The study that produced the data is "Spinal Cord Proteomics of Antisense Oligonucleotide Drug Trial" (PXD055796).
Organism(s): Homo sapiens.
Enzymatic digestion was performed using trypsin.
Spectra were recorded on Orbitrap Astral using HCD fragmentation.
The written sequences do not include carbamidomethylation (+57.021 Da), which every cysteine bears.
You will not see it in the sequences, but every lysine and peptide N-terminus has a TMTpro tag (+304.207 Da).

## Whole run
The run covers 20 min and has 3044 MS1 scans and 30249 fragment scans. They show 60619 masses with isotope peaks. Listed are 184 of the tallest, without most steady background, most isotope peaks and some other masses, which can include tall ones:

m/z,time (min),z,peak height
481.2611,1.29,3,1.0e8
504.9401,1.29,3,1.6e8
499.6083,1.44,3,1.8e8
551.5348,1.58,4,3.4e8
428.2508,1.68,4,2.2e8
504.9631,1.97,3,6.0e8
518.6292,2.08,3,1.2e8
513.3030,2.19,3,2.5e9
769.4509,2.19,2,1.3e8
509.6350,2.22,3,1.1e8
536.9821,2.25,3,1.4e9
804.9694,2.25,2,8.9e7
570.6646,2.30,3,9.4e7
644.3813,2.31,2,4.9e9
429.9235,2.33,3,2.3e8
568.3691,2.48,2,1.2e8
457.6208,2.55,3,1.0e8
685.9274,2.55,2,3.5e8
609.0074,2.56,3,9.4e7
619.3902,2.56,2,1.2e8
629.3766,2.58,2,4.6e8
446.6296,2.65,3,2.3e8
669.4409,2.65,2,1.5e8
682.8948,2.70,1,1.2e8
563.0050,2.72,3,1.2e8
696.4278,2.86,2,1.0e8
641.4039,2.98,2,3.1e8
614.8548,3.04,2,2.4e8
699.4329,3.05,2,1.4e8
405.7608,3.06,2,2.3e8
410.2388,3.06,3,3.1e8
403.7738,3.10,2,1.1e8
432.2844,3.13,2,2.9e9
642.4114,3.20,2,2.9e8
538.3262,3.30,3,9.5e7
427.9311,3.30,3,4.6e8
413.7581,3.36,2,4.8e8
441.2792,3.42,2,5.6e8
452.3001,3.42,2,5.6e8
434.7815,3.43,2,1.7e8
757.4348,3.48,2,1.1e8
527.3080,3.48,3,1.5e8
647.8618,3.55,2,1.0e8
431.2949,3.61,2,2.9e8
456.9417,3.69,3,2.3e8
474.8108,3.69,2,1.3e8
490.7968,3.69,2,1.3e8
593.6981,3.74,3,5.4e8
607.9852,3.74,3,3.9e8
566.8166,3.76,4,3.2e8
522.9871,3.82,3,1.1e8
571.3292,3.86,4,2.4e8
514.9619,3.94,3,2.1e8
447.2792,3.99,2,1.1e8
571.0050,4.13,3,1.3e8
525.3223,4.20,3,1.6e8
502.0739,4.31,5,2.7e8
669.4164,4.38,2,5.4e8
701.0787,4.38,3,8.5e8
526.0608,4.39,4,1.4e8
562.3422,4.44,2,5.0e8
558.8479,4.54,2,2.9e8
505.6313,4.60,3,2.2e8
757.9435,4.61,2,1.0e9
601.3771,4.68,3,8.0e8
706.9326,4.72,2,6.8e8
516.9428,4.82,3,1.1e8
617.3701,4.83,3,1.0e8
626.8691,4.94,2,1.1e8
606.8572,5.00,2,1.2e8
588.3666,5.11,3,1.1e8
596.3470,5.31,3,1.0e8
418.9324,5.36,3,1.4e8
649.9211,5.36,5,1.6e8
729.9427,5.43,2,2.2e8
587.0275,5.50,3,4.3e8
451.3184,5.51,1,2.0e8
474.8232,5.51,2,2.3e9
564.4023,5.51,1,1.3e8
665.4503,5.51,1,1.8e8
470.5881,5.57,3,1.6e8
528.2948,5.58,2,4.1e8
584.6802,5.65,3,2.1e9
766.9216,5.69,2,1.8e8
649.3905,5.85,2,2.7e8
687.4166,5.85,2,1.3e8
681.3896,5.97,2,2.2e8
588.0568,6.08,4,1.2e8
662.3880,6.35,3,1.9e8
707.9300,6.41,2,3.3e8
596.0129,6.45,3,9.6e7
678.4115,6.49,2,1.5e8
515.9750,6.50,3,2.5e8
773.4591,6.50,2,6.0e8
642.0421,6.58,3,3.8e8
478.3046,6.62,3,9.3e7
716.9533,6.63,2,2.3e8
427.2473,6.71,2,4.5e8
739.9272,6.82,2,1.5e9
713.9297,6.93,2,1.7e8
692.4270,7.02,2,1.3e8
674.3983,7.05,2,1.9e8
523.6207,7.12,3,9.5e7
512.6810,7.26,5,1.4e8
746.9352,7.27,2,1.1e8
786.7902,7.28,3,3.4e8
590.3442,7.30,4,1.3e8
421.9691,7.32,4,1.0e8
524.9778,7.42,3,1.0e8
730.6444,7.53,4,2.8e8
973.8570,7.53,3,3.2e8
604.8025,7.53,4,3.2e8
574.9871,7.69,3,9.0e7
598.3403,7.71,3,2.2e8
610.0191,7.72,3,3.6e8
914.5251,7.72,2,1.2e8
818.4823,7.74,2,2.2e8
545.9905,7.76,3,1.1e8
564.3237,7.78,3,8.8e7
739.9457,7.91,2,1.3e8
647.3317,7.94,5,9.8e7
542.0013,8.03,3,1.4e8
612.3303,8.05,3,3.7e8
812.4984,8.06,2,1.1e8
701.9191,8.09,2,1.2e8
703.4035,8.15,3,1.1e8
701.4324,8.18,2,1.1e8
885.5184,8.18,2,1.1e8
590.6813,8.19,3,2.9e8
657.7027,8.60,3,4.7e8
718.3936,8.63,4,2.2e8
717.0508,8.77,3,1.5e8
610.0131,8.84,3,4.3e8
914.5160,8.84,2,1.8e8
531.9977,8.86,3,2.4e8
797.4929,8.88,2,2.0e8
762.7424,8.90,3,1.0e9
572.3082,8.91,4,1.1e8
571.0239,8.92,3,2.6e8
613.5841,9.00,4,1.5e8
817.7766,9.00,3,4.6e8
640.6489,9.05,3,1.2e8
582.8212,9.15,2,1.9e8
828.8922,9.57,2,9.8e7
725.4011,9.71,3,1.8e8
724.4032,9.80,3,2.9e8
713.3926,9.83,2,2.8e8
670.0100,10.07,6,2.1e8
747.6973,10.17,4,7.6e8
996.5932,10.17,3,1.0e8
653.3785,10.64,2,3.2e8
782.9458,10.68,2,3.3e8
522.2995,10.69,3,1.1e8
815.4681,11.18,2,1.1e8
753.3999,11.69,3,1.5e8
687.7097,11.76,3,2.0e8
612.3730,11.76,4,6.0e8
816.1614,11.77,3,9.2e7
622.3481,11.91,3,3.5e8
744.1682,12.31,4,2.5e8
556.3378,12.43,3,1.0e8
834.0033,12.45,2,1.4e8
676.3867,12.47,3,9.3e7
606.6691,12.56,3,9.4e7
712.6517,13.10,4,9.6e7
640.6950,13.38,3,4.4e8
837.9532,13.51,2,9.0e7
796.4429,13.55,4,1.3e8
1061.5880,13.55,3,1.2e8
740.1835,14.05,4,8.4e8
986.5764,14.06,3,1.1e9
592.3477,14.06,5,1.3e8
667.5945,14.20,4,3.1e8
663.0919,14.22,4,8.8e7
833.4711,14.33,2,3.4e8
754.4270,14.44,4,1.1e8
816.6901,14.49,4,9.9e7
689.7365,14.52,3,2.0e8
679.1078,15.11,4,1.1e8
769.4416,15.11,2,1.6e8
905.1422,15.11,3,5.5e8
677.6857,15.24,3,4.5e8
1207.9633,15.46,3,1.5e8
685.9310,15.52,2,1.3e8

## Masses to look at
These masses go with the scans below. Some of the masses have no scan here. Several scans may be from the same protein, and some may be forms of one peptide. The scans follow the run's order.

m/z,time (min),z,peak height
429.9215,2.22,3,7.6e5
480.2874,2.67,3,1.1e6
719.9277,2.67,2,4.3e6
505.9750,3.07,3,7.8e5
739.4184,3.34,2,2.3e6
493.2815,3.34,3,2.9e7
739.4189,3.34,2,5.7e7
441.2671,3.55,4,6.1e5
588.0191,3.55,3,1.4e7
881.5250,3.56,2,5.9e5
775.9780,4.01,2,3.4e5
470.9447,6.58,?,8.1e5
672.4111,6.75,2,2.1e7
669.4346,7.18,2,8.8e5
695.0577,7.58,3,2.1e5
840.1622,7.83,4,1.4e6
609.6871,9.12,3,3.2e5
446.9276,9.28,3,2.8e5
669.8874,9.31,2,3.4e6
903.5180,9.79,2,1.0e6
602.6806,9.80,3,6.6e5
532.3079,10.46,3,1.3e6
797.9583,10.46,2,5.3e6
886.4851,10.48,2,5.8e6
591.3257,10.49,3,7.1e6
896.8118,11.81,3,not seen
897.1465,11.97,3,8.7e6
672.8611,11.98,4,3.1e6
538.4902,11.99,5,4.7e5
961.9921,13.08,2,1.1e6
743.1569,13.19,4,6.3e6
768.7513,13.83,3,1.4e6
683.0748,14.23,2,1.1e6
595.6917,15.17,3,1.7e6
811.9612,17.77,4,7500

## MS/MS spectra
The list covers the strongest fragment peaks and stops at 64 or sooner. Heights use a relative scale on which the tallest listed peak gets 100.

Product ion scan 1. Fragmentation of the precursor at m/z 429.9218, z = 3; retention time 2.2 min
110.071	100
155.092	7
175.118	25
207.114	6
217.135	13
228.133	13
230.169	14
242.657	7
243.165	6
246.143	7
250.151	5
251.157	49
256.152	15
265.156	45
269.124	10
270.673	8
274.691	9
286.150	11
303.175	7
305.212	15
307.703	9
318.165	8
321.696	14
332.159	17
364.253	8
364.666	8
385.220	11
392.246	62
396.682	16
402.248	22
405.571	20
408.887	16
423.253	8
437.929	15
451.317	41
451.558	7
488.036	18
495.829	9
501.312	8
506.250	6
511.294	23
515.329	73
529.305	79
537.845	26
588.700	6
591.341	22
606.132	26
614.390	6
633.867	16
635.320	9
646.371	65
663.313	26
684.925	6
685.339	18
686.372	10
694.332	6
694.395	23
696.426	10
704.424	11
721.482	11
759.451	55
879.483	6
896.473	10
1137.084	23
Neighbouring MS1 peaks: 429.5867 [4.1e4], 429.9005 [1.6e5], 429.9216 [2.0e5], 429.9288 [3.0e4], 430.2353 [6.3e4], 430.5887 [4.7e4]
Peak labels:
175.118 → y1 +R
303.175 → y2 +Q
402.248 → y3 +V
515.329 → y4 +L
646.371 → y5 +M
759.451 → y6 +I
392.246 → b1 +S
529.305 → b2 +H
265.156 → b2++
321.696 → b3++ +I
286.150 → y2-NH3
385.220 → y3-NH3
879.483 → y7-NH3
511.294 → b2-H2O
256.152 → b2-H2O++
364.253 → a1
501.312 → a2
614.390 → a3
228.133 → int(VQ)
110.071 → Imm-H
305.212 → intact tag
First choice: SHIMLVQR
Conf.: near certain, 99%

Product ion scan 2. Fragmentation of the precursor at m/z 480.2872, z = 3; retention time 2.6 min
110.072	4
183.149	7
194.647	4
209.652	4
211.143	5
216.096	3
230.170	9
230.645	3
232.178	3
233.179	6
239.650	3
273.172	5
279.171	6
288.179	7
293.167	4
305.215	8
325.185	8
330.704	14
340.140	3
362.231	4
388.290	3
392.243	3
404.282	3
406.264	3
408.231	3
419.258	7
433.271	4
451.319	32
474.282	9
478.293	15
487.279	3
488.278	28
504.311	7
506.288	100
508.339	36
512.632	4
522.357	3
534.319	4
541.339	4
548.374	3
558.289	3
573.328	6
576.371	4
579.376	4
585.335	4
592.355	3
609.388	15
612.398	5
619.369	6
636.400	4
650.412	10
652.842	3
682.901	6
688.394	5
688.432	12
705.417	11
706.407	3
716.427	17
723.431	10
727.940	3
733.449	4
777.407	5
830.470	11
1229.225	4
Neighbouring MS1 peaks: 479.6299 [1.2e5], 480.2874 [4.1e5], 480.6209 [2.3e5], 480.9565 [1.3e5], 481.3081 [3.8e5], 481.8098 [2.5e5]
Peak labels:
451.319 → y1 +K
508.339 → y2 +G
609.388 → y3 +T
723.431 → y4 +N
362.231 → b1 +G
419.258 → b2 +G
506.288 → b3 +S
716.427 → b5 +PL
830.470 → b6 +N
592.355 → y3-NH3
705.417 → y4-H2O
706.407 → y4-NH3
488.278 → b3-H2O
585.335 → b4-H2O
478.293 → a3
688.432 → a5
474.282 → prec-H2O+++
183.149 → int(PL-CO)
211.143 → int(PL)
216.096 → int(NT)
325.185 → int(PLN)
305.215 → intact tag
First choice: GGSPLNTGK
Conf.: near certain, 99%

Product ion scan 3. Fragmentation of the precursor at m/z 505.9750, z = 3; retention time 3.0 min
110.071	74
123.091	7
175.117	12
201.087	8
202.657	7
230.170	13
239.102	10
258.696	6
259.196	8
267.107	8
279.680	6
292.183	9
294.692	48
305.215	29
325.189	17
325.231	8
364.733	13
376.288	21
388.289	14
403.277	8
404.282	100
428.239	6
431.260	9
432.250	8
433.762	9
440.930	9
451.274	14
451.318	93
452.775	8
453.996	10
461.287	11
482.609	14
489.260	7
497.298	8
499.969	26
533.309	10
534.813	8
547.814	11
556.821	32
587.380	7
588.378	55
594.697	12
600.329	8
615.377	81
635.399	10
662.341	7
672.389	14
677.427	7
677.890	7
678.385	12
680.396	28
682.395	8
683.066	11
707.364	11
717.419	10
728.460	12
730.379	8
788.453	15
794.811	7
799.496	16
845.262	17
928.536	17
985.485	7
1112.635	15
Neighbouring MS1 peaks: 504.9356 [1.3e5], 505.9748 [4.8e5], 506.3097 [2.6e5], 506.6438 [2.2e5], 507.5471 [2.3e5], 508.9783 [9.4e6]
Peak labels:
451.318 → y1 +K
588.378 → y2 +H
294.692 → y2++
717.419 → y3 +E
788.453 → y4 +A
451.274 → y5++ +L
1112.635 → y8 +PGG
556.821 → y8++
404.282 → b1 +V
615.377 → b4 +PGG
728.460 → b5 +L
799.496 → b6 +A
928.536 → b7 +E
547.814 → y8-H2O++
376.288 → a1
587.380 → a4
499.969 → prec-H2O+++
201.087 → int(AE)
267.107 → int(EH)
110.071 → Imm-H
305.215 → intact tag
First choice: VPGGLAEHK
Conf.: near certain, 99%

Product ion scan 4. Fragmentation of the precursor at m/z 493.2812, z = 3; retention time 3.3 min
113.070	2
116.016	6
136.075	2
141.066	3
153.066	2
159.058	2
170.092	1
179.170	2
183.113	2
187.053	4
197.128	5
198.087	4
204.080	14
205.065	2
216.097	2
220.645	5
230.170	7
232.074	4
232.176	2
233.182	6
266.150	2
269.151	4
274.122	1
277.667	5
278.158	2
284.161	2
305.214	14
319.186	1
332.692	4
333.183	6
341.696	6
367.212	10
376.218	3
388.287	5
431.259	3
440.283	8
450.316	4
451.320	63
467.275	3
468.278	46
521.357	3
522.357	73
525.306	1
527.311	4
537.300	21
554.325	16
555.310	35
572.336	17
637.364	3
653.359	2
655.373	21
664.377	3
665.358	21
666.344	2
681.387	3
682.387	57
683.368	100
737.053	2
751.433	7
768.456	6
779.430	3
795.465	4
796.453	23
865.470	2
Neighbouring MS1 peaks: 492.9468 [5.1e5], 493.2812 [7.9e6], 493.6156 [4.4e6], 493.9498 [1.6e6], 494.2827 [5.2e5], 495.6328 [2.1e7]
Peak labels:
451.320 → y1 +K
522.357 → y2 +A
682.387 → y3 +C
341.696 → y3++
795.465 → y4 +I
468.278 → b1 +Y
555.310 → b2 +S
683.368 → b3 +Q
796.453 → b4 +I
664.377 → y3-H2O
333.183 → y3-NH3++
537.300 → b2-H2O
665.358 → b3-H2O
666.344 → b3-NH3
779.430 → b4-NH3
440.283 → a1
527.311 → a2
655.373 → a3
768.456 → a4
198.087 → int(SQ-H2O)
204.080 → int(CA-CO)
216.097 → int(SQ)
232.074 → int(CA)
274.122 → int(IC)
136.075 → Imm-Y
305.214 → intact tag
First choice: YSQICAK
Conf.: near certain, 99%

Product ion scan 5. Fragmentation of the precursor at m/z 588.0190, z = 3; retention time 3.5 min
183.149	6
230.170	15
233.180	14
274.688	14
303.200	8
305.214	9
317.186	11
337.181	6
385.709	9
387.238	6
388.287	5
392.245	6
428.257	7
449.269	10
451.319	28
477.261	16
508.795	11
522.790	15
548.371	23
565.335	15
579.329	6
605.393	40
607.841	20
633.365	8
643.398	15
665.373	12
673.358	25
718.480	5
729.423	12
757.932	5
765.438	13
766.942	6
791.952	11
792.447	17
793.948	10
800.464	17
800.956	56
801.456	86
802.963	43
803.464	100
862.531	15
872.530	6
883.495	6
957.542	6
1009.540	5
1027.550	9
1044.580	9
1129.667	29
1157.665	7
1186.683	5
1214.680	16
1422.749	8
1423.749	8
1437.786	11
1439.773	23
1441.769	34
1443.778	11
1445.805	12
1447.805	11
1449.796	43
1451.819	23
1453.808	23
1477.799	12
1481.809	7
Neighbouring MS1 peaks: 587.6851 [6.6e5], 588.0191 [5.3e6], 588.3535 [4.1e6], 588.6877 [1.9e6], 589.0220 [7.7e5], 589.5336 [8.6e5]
Peak labels:
451.319 → y1 +K
548.371 → y2 +P
274.688 → y2++
605.393 → y3 +G
303.200 → y3++
718.480 → y4 +I
862.531 → y6 +GS
643.398 → y10++
477.261 → b2 +GD
633.365 → b3 +R
317.186 → b3++
957.542 → b7
1044.580 → b8 +S
522.790 → b8++
1157.665 → b9 +I
579.329 → b9++
1214.680 → b10 +G
607.841 → b10++
673.358 → b4-NH3
337.181 → b4-NH3++
385.709 → b5-NH3++
883.495 → b6-NH3
1027.550 → b8-NH3
449.269 → a2
1129.667 → a9
1186.683 → a10
305.214 → intact tag
First choice: GDRGPIGSIGPK
Conf.: near certain, 99%

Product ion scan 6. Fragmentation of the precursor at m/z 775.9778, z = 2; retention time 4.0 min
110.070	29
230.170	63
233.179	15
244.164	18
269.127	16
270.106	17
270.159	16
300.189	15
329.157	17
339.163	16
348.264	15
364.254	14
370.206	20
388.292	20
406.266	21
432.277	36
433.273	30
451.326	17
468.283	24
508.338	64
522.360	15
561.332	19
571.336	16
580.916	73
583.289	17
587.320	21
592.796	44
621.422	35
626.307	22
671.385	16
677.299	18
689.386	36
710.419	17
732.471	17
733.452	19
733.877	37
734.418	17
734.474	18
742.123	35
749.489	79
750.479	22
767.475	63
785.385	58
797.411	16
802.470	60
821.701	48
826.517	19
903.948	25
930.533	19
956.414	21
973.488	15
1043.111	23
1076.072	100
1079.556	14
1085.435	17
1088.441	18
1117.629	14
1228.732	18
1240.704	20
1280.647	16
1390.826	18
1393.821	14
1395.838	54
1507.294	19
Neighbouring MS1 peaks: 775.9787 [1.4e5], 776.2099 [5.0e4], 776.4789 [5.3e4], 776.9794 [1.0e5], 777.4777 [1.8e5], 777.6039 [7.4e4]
Peak labels:
451.326 → y1 +K
508.338 → y2 +G
621.422 → y3 +L
749.489 → y4 +Q
433.273 → b1 +Q
561.332 → b2 +Q
689.386 → b3 +Q
802.470 → b4 +L
930.533 → b5 +Q
732.471 → y4-NH3
671.385 → b3-H2O
767.475 → prec-NH3++
370.206 → int(QQL)
First choice: QQQLQLGK
Conf.: near certain, 99%

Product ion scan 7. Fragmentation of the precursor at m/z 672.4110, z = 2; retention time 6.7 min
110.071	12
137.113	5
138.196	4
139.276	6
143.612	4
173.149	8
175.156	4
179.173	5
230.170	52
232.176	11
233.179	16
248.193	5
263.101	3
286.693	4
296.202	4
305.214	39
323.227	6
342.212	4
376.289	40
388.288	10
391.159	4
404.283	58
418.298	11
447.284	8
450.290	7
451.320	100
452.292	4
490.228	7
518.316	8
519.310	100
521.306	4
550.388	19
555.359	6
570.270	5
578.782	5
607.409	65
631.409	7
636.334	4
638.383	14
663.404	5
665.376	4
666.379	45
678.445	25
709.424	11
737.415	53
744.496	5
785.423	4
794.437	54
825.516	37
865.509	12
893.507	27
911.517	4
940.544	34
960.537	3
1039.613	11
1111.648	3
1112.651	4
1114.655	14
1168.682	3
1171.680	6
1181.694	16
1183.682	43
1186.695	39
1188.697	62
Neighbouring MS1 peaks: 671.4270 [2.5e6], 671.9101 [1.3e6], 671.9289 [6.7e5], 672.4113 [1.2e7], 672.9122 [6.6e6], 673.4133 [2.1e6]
Peak labels:
451.320 → y1 +K
550.388 → y2 +V
607.409 → y3 +G
678.445 → y4 +A
825.516 → y5 +F
940.544 → y6 +D
404.283 → b1 +V
519.310 → b2 +D
666.379 → b3 +F
737.415 → b4 +A
794.437 → b5 +G
893.507 → b6 +V
376.289 → a1
638.383 → a3
709.424 → a4
865.509 → a6
663.404 → prec-H2O++
263.101 → int(DF)
391.159 → int(DFAG)
305.214 → intact tag
First choice: VDFAGVK
Conf.: near certain, 99%

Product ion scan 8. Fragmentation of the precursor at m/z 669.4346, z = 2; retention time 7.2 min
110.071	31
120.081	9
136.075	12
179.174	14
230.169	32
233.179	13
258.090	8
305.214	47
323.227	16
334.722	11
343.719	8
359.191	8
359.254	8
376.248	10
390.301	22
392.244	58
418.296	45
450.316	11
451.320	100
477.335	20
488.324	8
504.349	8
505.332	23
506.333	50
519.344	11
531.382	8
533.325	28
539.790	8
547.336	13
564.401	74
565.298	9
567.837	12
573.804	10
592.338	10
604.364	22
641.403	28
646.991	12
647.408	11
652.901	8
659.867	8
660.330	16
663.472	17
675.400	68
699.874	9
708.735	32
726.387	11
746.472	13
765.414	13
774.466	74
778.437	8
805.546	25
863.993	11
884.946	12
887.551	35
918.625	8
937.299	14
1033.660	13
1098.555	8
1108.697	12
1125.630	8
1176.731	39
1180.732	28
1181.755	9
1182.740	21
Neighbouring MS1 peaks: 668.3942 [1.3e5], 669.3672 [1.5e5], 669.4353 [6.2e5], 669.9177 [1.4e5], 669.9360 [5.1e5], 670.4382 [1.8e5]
Peak labels:
451.320 → y1 +K
564.401 → y2 +I
663.472 → y3 +V
805.546 → y5 +AA
418.296 → b1 +L
533.325 → b2 +D
604.364 → b3 +A
675.400 → b4 +A
774.466 → b5 +V
887.551 → b6 +I
390.301 → a1
505.332 → a2
647.408 → a4
746.472 → a5
305.214 → intact tag
First choice: LDAAVIK
Conf.: toss-up, 50%
Next best: LDAAVLK [toss-up, 50%]

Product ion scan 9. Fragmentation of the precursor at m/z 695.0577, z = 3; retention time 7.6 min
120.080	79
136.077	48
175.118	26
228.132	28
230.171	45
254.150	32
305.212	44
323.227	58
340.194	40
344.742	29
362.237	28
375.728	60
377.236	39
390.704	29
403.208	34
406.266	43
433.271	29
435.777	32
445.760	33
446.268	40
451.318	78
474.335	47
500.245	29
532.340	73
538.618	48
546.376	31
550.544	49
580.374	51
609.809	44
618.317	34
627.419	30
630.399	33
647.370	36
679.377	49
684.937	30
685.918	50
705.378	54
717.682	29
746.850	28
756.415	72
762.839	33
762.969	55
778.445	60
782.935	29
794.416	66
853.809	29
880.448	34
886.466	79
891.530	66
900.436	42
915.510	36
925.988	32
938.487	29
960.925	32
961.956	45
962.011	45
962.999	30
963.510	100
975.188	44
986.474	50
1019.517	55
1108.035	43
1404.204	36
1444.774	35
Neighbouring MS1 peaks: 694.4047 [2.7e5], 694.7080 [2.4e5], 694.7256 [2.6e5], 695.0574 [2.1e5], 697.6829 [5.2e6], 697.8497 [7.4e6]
Peak labels:
451.318 → y1 +K
938.487 → y5
433.271 → b1 +Q
532.340 → b2 +V
679.377 → b3 +M[Oxidation]
778.445 → b4 +V
891.530 → b5 +I
305.212 → intact tag
First choice: QVM[Oxidation]VIPVGPTCEK as its M+1 isotope
Conf.: very likely, 85%

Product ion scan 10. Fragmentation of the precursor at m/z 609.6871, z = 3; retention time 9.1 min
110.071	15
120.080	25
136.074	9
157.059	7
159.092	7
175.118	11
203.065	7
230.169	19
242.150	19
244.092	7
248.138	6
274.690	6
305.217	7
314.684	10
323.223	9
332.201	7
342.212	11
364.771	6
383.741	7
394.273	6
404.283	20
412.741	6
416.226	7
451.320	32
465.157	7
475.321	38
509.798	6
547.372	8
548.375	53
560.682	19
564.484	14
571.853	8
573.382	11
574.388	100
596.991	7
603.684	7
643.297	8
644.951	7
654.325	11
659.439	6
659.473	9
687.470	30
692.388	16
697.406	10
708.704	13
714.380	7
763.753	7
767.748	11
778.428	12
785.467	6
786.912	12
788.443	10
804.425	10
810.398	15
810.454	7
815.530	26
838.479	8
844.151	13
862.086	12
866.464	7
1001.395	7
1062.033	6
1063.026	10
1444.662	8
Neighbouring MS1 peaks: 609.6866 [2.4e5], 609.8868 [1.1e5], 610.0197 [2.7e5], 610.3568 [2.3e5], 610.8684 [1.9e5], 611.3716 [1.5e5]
Peak labels:
451.320 → y1 +K
548.375 → y2 +P
274.690 → y2++
332.201 → y3++ +D
778.428 → y4 +D
404.283 → b1 +V
475.321 → b2 +A
574.388 → b3 +V
687.470 → b4 +I
815.530 → b5 +Q
659.473 → a4
603.684 → prec-H2O+++
203.065 → int(SD)
242.150 → int(IQ)
120.080 → Imm-F
First choice: VAVIQFSDDPK
Conf.: near certain, 99%

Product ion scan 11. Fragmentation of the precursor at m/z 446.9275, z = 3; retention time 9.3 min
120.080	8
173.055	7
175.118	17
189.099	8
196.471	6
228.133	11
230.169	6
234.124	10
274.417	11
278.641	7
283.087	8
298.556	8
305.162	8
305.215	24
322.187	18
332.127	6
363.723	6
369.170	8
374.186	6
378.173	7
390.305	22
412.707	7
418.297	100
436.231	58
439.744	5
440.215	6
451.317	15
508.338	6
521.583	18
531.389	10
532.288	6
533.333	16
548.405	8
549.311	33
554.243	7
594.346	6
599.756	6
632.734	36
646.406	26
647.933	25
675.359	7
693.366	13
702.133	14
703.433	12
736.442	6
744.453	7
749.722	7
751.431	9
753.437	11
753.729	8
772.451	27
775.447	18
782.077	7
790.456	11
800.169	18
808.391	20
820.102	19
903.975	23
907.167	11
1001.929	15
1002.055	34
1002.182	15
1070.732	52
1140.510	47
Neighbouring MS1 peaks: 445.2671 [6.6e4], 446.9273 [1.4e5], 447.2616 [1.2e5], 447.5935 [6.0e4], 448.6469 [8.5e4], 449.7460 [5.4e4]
Peak labels:
175.118 → y1 +R
322.187 → y2 +F
436.231 → y3 +N
549.311 → y4 +I
693.366 → y6 +GS
808.391 → y7 +D
418.297 → b1 +L
646.406 → b3 +LD
703.433 → b4 +G
790.456 → b5 +S
305.162 → y2-NH3
532.288 → y4-NH3
675.359 → y6-H2O
772.451 → b5-H2O
390.305 → a1
120.080 → Imm-F
305.215 → intact tag
First choice: LLDGSINFR
Conf.: near certain, 99%

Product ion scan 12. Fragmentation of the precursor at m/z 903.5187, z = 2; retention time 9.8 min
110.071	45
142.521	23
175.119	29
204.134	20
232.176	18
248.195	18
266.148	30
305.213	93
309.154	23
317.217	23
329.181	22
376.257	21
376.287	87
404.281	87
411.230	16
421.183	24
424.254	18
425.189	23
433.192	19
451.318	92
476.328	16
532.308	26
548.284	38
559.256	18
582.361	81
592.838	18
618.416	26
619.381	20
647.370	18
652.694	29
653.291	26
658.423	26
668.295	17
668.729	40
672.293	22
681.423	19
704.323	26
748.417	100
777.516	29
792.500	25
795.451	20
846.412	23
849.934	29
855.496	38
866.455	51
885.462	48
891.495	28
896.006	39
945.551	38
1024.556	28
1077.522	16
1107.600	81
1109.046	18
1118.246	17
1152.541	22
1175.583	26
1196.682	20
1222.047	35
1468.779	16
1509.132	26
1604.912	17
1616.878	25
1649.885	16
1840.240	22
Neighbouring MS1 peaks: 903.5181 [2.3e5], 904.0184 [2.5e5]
Peak labels:
451.318 → y1 +K
582.361 → y2 +M
681.423 → y3 +V
945.551 → y5 +YT
404.281 → b1 +V
619.381 → b3 +TN
748.417 → b4 +E
1024.556 → b6 +LY
1107.600 → b7-H2O
376.287 → a1
305.213 → intact tag
First choice: VTNELYTVMK
Conf.: near certain, 99%

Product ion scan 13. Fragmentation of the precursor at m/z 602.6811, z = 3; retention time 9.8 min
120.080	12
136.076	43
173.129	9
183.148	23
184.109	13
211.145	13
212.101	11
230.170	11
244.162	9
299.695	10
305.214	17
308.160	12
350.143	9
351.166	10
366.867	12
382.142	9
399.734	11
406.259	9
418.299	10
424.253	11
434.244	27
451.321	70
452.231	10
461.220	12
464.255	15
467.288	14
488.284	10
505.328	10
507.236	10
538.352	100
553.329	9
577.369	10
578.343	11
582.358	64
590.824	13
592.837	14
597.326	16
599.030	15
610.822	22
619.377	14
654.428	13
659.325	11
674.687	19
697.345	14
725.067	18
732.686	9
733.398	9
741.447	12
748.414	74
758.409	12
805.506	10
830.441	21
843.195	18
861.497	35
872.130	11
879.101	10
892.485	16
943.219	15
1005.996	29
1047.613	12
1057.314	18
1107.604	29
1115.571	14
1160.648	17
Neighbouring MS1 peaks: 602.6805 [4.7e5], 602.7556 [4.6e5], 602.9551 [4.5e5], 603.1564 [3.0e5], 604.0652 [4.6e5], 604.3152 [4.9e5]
The same neutral mass as scan 12, in a different charge state and at about the same time. Shared peaks include that scan's b3, b4, y1 and y2.
Peak labels:
451.321 → y1 +K
582.358 → y2 +M
505.328 → b2 +VT
619.377 → b3 +N
748.414 → b4 +E
861.497 → b5 +L
1107.604 → b7-H2O
136.076 → Imm-Y
305.214 → intact tag
First choice: VTNELYTVMK
Conf.: near certain, 98%

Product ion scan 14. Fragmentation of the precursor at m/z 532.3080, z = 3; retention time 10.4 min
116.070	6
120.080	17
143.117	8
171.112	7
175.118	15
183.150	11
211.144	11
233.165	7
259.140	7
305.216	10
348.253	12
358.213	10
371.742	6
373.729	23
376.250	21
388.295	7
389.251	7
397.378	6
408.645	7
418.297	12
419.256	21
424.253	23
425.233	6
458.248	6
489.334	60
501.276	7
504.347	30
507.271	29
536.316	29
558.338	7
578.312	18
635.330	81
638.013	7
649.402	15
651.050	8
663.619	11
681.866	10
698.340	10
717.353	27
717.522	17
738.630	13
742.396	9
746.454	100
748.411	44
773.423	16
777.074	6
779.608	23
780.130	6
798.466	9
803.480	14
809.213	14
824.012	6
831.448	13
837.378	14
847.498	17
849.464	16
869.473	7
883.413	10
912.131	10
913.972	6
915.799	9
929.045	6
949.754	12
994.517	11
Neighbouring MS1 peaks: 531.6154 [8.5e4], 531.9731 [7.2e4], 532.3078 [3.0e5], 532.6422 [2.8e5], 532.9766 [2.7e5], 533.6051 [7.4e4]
Peak labels:
175.118 → y1 +R
389.251 → y3 +LT
536.316 → y4 +F
649.402 → y5 +L
746.454 → y6 +P
373.729 → y6++
847.498 → y7 +T
424.253 → y7++
507.271 → b2 +SD
578.312 → b3 +A
635.330 → b4 +G
748.411 → b5 +I
849.464 → b6 +T
259.140 → y2-NH3
831.448 → b6-H2O
143.117 → int(GI-CO)
171.112 → int(GI)
183.150 → int(PL-CO)
211.144 → int(PL)
358.213 → int(PLF)
120.080 → Imm-F
First choice: SDAGITPLFLTR
Conf.: near certain, 99%

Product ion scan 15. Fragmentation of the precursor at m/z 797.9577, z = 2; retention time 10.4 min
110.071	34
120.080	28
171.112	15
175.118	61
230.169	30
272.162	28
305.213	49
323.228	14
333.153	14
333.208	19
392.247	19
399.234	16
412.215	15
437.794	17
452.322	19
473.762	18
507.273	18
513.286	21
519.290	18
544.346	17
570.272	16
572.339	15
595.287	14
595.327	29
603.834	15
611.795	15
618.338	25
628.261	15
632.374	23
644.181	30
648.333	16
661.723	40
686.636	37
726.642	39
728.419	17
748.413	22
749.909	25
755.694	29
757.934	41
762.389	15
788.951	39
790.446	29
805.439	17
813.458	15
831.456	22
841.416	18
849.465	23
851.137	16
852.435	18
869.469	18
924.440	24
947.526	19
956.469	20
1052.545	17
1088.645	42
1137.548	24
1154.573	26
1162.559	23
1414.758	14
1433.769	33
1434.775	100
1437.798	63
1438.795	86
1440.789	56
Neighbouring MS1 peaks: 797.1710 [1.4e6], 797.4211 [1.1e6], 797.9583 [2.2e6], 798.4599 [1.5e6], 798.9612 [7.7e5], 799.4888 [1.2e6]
The same neutral mass as scan 14, in a different charge state and at about the same time. Recurring here: that scan's b2, b5, b6 and y1.
Peak labels:
175.118 → y1 +R
1088.645 → y10
392.247 → b1 +S
507.273 → b2 +D
748.413 → b5 +AGI
849.465 → b6 +T
519.290 → y4-NH3
632.374 → y5-NH3
831.456 → b6-H2O
788.951 → prec-H2O++
120.080 → Imm-F
305.213 → intact tag
First choice: SDAGITPLFLTR
Conf.: likely, 70%

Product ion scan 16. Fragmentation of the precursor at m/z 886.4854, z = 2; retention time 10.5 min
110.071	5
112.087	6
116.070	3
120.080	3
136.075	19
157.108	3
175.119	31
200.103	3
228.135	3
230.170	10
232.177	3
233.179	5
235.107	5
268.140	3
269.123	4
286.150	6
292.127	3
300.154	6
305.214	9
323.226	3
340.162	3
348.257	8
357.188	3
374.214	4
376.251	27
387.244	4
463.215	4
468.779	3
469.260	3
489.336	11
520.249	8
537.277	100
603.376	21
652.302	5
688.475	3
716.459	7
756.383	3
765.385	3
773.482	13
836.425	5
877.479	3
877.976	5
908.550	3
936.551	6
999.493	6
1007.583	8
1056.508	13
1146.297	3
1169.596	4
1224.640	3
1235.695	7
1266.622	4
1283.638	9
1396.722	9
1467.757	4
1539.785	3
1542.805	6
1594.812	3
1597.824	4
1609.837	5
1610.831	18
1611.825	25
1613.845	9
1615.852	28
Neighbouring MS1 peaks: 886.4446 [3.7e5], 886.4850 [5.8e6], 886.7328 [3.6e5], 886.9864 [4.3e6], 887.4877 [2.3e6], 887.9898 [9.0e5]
Peak labels:
175.119 → y1 +R
374.214 → y3 +AQ
537.277 → y4 +Y
652.302 → y5 +D
765.385 → y6 +L
836.425 → y7 +A
999.493 → y8 +Y
1056.508 → y9 +G
1169.596 → y10 +L
1283.638 → y11 +N
1396.722 → y12 +L
376.251 → b1 +A
489.336 → b2 +L
603.376 → b3 +N
716.459 → b4 +L
773.482 → b5 +G
936.551 → b6 +Y
1007.583 → b7 +A
1235.695 → b9 +LD
157.108 → y1-H2O
286.150 → y2-NH3
357.188 → y3-NH3
520.249 → y4-NH3
1266.622 → y11-NH3
348.257 → a1
908.550 → a6
877.479 → prec-H2O++
877.976 → prec-NH3++
200.103 → int(AQ)
228.135 → int(LN)
235.107 → int(YA)
292.127 → int(GYA)
300.154 → int(ALD)
463.215 → int(YALD)
112.087 → Imm-R-NH3
136.075 → Imm-Y
305.214 → intact tag
First choice: ALNLGYALDYAQR
Conf.: near certain, 99%

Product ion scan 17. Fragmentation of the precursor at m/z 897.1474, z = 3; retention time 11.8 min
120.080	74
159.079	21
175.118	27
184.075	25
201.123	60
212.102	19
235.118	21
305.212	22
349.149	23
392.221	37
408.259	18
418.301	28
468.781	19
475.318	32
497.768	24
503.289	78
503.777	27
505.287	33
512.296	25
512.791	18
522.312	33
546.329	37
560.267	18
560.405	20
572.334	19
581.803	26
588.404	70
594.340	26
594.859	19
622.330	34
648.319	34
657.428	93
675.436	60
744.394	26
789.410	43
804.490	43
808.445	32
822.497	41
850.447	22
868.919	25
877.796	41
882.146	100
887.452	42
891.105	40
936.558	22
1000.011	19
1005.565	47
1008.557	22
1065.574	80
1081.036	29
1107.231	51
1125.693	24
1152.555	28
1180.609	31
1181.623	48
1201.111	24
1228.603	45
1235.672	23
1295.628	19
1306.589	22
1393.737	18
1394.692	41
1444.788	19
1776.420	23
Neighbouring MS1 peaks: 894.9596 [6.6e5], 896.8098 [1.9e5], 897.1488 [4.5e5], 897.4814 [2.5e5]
Peak labels:
175.118 → y1 +R
522.312 → y4 +PHL
808.445 → y7 +ANT
1008.557 → y9 +SL
1065.574 → y10 +G
1180.609 → y11 +N[Deamidated]
1295.628 → y12 +D
648.319 → y12++
1394.692 → y13 +V
418.301 → b1 +L
475.318 → b2 +G
588.404 → b3 +L
675.436 → b4 +S
822.497 → b5 +F
936.558 → b6 +N
1201.111 → b21++
505.287 → y4-NH3
581.803 → y11-H2O++
657.428 → b4-H2O
804.490 → b5-H2O
1005.565 → b7-H2O
560.405 → a3
201.123 → int(LS)
235.118 → int(PH)
349.149 → int(SFN)
120.080 → Imm-F
305.212 → intact tag
First choice: LGLSFNSISAVDN[Deamidated]GSLANTPHLR as its M+1 isotope
Conf.: very likely, 90%

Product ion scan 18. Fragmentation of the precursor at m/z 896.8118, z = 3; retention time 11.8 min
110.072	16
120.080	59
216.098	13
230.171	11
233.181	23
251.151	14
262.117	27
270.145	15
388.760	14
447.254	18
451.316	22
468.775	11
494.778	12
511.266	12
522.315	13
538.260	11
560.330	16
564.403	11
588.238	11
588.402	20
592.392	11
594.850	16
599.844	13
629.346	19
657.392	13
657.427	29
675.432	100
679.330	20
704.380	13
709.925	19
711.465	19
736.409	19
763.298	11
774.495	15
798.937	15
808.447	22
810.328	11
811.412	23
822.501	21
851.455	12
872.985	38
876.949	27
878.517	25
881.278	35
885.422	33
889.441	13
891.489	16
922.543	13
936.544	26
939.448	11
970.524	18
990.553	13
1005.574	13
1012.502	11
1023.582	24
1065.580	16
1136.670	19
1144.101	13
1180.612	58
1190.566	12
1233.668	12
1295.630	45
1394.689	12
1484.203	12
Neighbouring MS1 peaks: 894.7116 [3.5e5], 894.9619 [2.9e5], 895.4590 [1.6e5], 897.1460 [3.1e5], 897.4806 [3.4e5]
Peak labels:
522.315 → y4
808.447 → y7 +ANT
1065.580 → y10 +GSL
1180.612 → y11 +N[Deamidated]
1295.630 → y12 +D
1394.689 → y13 +V
876.949 → y17++
588.402 → b3 +LGL
675.432 → b4 +S
822.501 → b5 +F
936.544 → b6 +N
1023.582 → b7 +S
1136.670 → b8 +I
990.553 → y9-H2O
657.427 → b4-H2O
1005.574 → b7-H2O
216.098 → int(NT)
251.151 → int(HL)
262.117 → int(FN)
110.072 → Imm-H
120.080 → Imm-F
First choice: LGLSFNSISAVDN[Deamidated]GSLANTPHLR
Conf.: near certain, 99%

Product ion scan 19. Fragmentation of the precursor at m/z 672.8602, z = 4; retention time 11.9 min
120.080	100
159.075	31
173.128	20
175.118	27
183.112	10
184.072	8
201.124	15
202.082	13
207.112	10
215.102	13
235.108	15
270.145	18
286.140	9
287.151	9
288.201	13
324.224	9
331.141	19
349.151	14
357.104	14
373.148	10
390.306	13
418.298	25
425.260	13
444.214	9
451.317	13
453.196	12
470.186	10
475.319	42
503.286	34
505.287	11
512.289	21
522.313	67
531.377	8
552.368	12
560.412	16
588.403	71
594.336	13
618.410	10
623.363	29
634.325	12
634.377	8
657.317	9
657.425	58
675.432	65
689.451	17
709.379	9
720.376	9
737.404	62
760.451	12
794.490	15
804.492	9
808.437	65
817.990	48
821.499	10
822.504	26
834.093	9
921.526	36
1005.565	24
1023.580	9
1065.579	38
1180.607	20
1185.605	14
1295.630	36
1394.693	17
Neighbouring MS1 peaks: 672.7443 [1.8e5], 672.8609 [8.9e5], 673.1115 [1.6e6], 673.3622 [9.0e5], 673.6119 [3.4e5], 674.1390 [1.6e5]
The same neutral mass as scan 18, at another charge and at about the same time. Recurring here: scan 18's b5, b7, y4, y7, y10, y11, y12 and y13.
Peak labels:
175.118 → y1 +R
288.201 → y2 +L
425.260 → y3 +H
522.313 → y4 +P
623.363 → y5 +T
737.404 → y6 +N
808.437 → y7 +A
921.526 → y8 +L
1065.579 → y10 +GS
1180.607 → y11 +N[Deamidated]
1295.630 → y12 +D
1394.693 → y13 +V
418.298 → b1 +L
475.319 → b2 +G
588.403 → b3 +L
675.432 → b4 +S
822.504 → b5 +F
1023.580 → b7 +NS
505.287 → y4-NH3
720.376 → y6-NH3
657.425 → b4-H2O
804.492 → b5-H2O
1005.565 → b7-H2O
390.306 → a1
560.412 → a3
159.075 → int(SA)
173.128 → int(LS-CO)
183.112 → int(LS-H2O)
184.072 → int(NS-H2O)
201.124 → int(LS)
202.082 → int(NS)
207.112 → int(SF-CO)
215.102 → int(VD)
235.108 → int(SF)
286.140 → int(AVD)
331.141 → int(SFN-H2O)
349.151 → int(SFN)
120.080 → Imm-F
First choice: LGLSFNSISAVDN[Deamidated]GSLANTPHLR
Conf.: near certain, 99%

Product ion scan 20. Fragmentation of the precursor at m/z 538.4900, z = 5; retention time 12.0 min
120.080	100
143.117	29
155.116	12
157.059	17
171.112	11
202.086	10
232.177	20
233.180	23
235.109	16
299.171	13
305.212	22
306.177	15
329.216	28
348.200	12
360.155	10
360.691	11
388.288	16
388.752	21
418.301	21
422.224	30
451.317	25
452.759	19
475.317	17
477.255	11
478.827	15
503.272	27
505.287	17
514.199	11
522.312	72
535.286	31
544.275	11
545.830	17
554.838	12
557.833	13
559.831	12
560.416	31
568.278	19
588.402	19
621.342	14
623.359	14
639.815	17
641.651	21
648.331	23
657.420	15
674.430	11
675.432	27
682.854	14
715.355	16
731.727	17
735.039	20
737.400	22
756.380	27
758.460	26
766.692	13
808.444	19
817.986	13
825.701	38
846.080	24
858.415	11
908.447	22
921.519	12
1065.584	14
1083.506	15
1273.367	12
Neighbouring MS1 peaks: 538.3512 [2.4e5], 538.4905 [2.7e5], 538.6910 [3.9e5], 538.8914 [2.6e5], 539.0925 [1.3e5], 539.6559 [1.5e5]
Same neutral mass as scan 18, at another charge and at about the same time. Shared peaks include scan 18's b3, b4, y4, y7 and y10.
Peak labels:
522.312 → y4
623.359 → y5 +T
737.400 → y6 +N
808.444 → y7 +A
921.519 → y8 +L
1065.584 → y10 +GS
418.301 → b1 +L
475.317 → b2 +G
588.402 → b3 +L
675.432 → b4 +S
505.287 → y4-NH3
360.691 → y6-NH3++
452.759 → y8-NH3++
657.420 → b4-H2O
299.171 → int(LAN)
348.200 → int(PHL)
120.080 → Imm-F
305.212 → intact tag
First choice: LGLSFNSISAVDN[Deamidated]GSLANTPHLR
Conf.: likely, 70%
Next best: LGLSFN[Deamidated]SISAVDNGSLANTPHLR [long shot, 15%]

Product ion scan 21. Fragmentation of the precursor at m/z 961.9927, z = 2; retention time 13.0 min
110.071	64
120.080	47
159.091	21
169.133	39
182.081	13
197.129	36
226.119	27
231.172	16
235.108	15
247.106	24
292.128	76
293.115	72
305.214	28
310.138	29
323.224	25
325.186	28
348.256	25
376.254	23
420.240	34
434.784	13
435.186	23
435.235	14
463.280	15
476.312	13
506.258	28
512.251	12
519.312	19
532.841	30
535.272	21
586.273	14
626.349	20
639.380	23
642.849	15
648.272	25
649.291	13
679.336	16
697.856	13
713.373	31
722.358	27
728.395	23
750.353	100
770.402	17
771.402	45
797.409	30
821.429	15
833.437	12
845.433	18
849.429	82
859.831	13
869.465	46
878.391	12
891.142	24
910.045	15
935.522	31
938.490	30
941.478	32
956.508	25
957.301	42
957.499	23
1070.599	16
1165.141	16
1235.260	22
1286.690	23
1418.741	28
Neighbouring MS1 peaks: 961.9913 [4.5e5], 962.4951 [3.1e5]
Peak labels:
182.081 → y1 +Y
310.138 → y2 +Q
506.258 → y4 +PV
376.254 → b1 +A
463.280 → b2 +S
626.349 → b3 +Y
713.373 → b4 +S
770.402 → b5 +G
869.465 → b6 +V
956.508 → b7 +S
292.128 → y2-H2O
293.115 → y2-NH3
938.490 → b7-H2O
348.256 → a1
325.186 → int(PVQ)
120.080 → Imm-F
305.214 → intact tag
First choice: ASYSGVSLFSNPVQY
Conf.: near certain, 99%

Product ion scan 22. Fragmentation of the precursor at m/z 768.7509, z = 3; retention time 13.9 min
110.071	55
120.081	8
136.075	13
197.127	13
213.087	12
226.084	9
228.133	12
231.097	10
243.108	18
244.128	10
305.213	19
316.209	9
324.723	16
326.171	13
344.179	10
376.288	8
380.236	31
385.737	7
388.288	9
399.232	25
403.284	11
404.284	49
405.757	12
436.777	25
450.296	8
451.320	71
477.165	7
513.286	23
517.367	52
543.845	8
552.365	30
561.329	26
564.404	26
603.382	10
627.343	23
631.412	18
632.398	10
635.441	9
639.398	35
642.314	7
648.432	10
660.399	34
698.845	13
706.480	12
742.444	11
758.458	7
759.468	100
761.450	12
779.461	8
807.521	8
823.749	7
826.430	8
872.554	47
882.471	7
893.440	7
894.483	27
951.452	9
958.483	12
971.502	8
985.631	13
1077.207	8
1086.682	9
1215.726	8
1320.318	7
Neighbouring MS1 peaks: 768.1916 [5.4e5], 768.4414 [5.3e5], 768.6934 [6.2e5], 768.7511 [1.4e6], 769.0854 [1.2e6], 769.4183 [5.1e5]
Peak labels:
451.320 → y1 +K
552.365 → y2 +T
639.398 → y3 +S
958.483 → y6 +DGM[Oxidation]
404.284 → b1 +V
517.367 → b2 +I
631.412 → b3 +N
759.468 → b4 +Q
872.554 → b5 +I
985.631 → b6 +L
1086.682 → b7 +T
1215.726 → b8 +E
779.461 → y5-CH4SO
826.430 → y5-NH3
894.483 → y6-CH4SO
742.444 → b4-NH3
376.288 → a1
213.087 → int(TE-H2O)
228.133 → int(IN)
231.097 → int(TE)
243.108 → int(NQ)
326.171 → int(LTE-H2O)
344.179 → int(LTE)
477.165 → int(TEMD)
305.213 → intact tag
First choice: VINQILTEMDGM[Oxidation]STK
Conf.: very likely, 95%

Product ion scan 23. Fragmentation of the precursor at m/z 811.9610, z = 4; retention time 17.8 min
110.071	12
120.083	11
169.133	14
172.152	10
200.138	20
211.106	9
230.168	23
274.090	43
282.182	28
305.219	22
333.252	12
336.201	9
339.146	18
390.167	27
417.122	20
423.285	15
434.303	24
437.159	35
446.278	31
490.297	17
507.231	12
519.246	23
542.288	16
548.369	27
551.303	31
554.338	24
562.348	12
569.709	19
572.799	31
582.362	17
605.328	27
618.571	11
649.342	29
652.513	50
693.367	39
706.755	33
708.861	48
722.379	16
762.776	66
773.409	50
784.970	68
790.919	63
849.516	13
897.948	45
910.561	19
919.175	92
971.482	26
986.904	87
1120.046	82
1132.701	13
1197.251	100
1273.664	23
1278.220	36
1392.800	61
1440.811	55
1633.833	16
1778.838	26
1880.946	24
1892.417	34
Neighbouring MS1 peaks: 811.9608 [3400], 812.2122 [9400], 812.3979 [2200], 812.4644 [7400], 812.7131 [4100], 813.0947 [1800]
Peak labels:
548.369 → y2 +PK
1132.701 → y8
490.297 → b2 +NA
605.328 → b3 +D
773.409 → b5 +PA
434.303 → y1-NH3
120.083 → Imm-F
305.219 → intact tag
First choice: NADPAELEQIVLSPAFILAAESLPK
Conf.: toss-up, 60%

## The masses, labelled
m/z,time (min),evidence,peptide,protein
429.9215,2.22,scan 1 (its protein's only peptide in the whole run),SHIMLVQR,NECAB1 (rests on one peptide)
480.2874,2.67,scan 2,GGSPLNTGK,COL6A3
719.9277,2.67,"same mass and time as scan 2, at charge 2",GGSPLNTGK,COL6A3
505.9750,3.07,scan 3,VPGGLAEHK,DCN
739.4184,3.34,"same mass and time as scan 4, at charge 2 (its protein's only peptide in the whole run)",YSQICAK,ATP5F1EP2 (or a close relative) (rests on one peptide)
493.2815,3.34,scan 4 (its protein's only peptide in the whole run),YSQICAK,ATP5F1EP2 (or a close relative) (rests on one peptide)
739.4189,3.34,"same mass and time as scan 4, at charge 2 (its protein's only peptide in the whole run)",YSQICAK,ATP5F1EP2 (or a close relative) (rests on one peptide)
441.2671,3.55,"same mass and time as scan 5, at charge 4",GDRGPIGSIGPK,COL6A3
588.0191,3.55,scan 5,GDRGPIGSIGPK,COL6A3
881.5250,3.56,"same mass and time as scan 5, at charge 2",GDRGPIGSIGPK,COL6A3
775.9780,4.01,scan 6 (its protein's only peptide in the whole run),QQQLQLGK,HDAC5 (rests on one peptide)
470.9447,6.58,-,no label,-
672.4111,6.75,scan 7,VDFAGVK,COMT
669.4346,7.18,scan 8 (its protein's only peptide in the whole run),LDAAVIK (I or L uncertain),SRRT (or a close relative) (rests on one peptide)
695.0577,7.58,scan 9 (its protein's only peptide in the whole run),QVM[Oxidation]VIPVGPTCEK as its M+1 isotope,TARS3 (rests on one peptide)
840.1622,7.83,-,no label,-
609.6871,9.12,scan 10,VAVIQFSDDPK,COL6A3
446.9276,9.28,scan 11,LLDGSINFR,COL6A3
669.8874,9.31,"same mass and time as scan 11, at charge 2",LLDGSINFR,COL6A3
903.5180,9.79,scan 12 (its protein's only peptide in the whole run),VTNELYTVMK,SRGAP3 (rests on one peptide)
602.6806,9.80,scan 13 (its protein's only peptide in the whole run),VTNELYTVMK,SRGAP3 (rests on one peptide)
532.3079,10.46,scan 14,SDAGITPLFLTR,COL6A3
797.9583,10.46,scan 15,SDAGITPLFLTR (uncertain),"COL6A3, if the peptide is right"
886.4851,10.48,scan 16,ALNLGYALDYAQR,COL6A3
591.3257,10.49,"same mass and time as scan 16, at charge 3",ALNLGYALDYAQR,COL6A3
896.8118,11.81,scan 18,LGLSFNSISAVDN[Deamidated]GSLANTPHLR,DCN
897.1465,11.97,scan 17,LGLSFNSISAVDN[Deamidated]GSLANTPHLR as its M+1 isotope,DCN
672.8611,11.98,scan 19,LGLSFNSISAVDN[Deamidated]GSLANTPHLR,DCN
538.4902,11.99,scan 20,LGLSFNSISAVDN[Deamidated]GSLANTPHLR (uncertain),DCN
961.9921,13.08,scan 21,ASYSGVSLFSNPVQY,DCN
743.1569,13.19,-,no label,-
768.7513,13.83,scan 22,VINQILTEMDGM[Oxidation]STK,VCP
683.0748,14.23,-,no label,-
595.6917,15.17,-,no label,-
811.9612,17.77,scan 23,NADPAELEQIVLSPAFILAAESLPK (uncertain),"COL6A3, if the peptide is right"

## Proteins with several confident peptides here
- Scans 2, 5, 10, 11, 14 and 16: 6 peptides of Collagen alpha-3(VI) chain (COL6A3, P12111). These scans cover residues 913-925, 1271-1281, 1510-1518, 1643-1651, 2041-2052 and 2534-2545 of its 3177 residues. Scans 15 and 23 may belong here too.
- Scans 3, 17, 18, 19, 20 and 21: 3 peptides of Decorin (DCN, P07585). These scans cover residues 250-272, 284-292 and 322-336 of its 359 residues.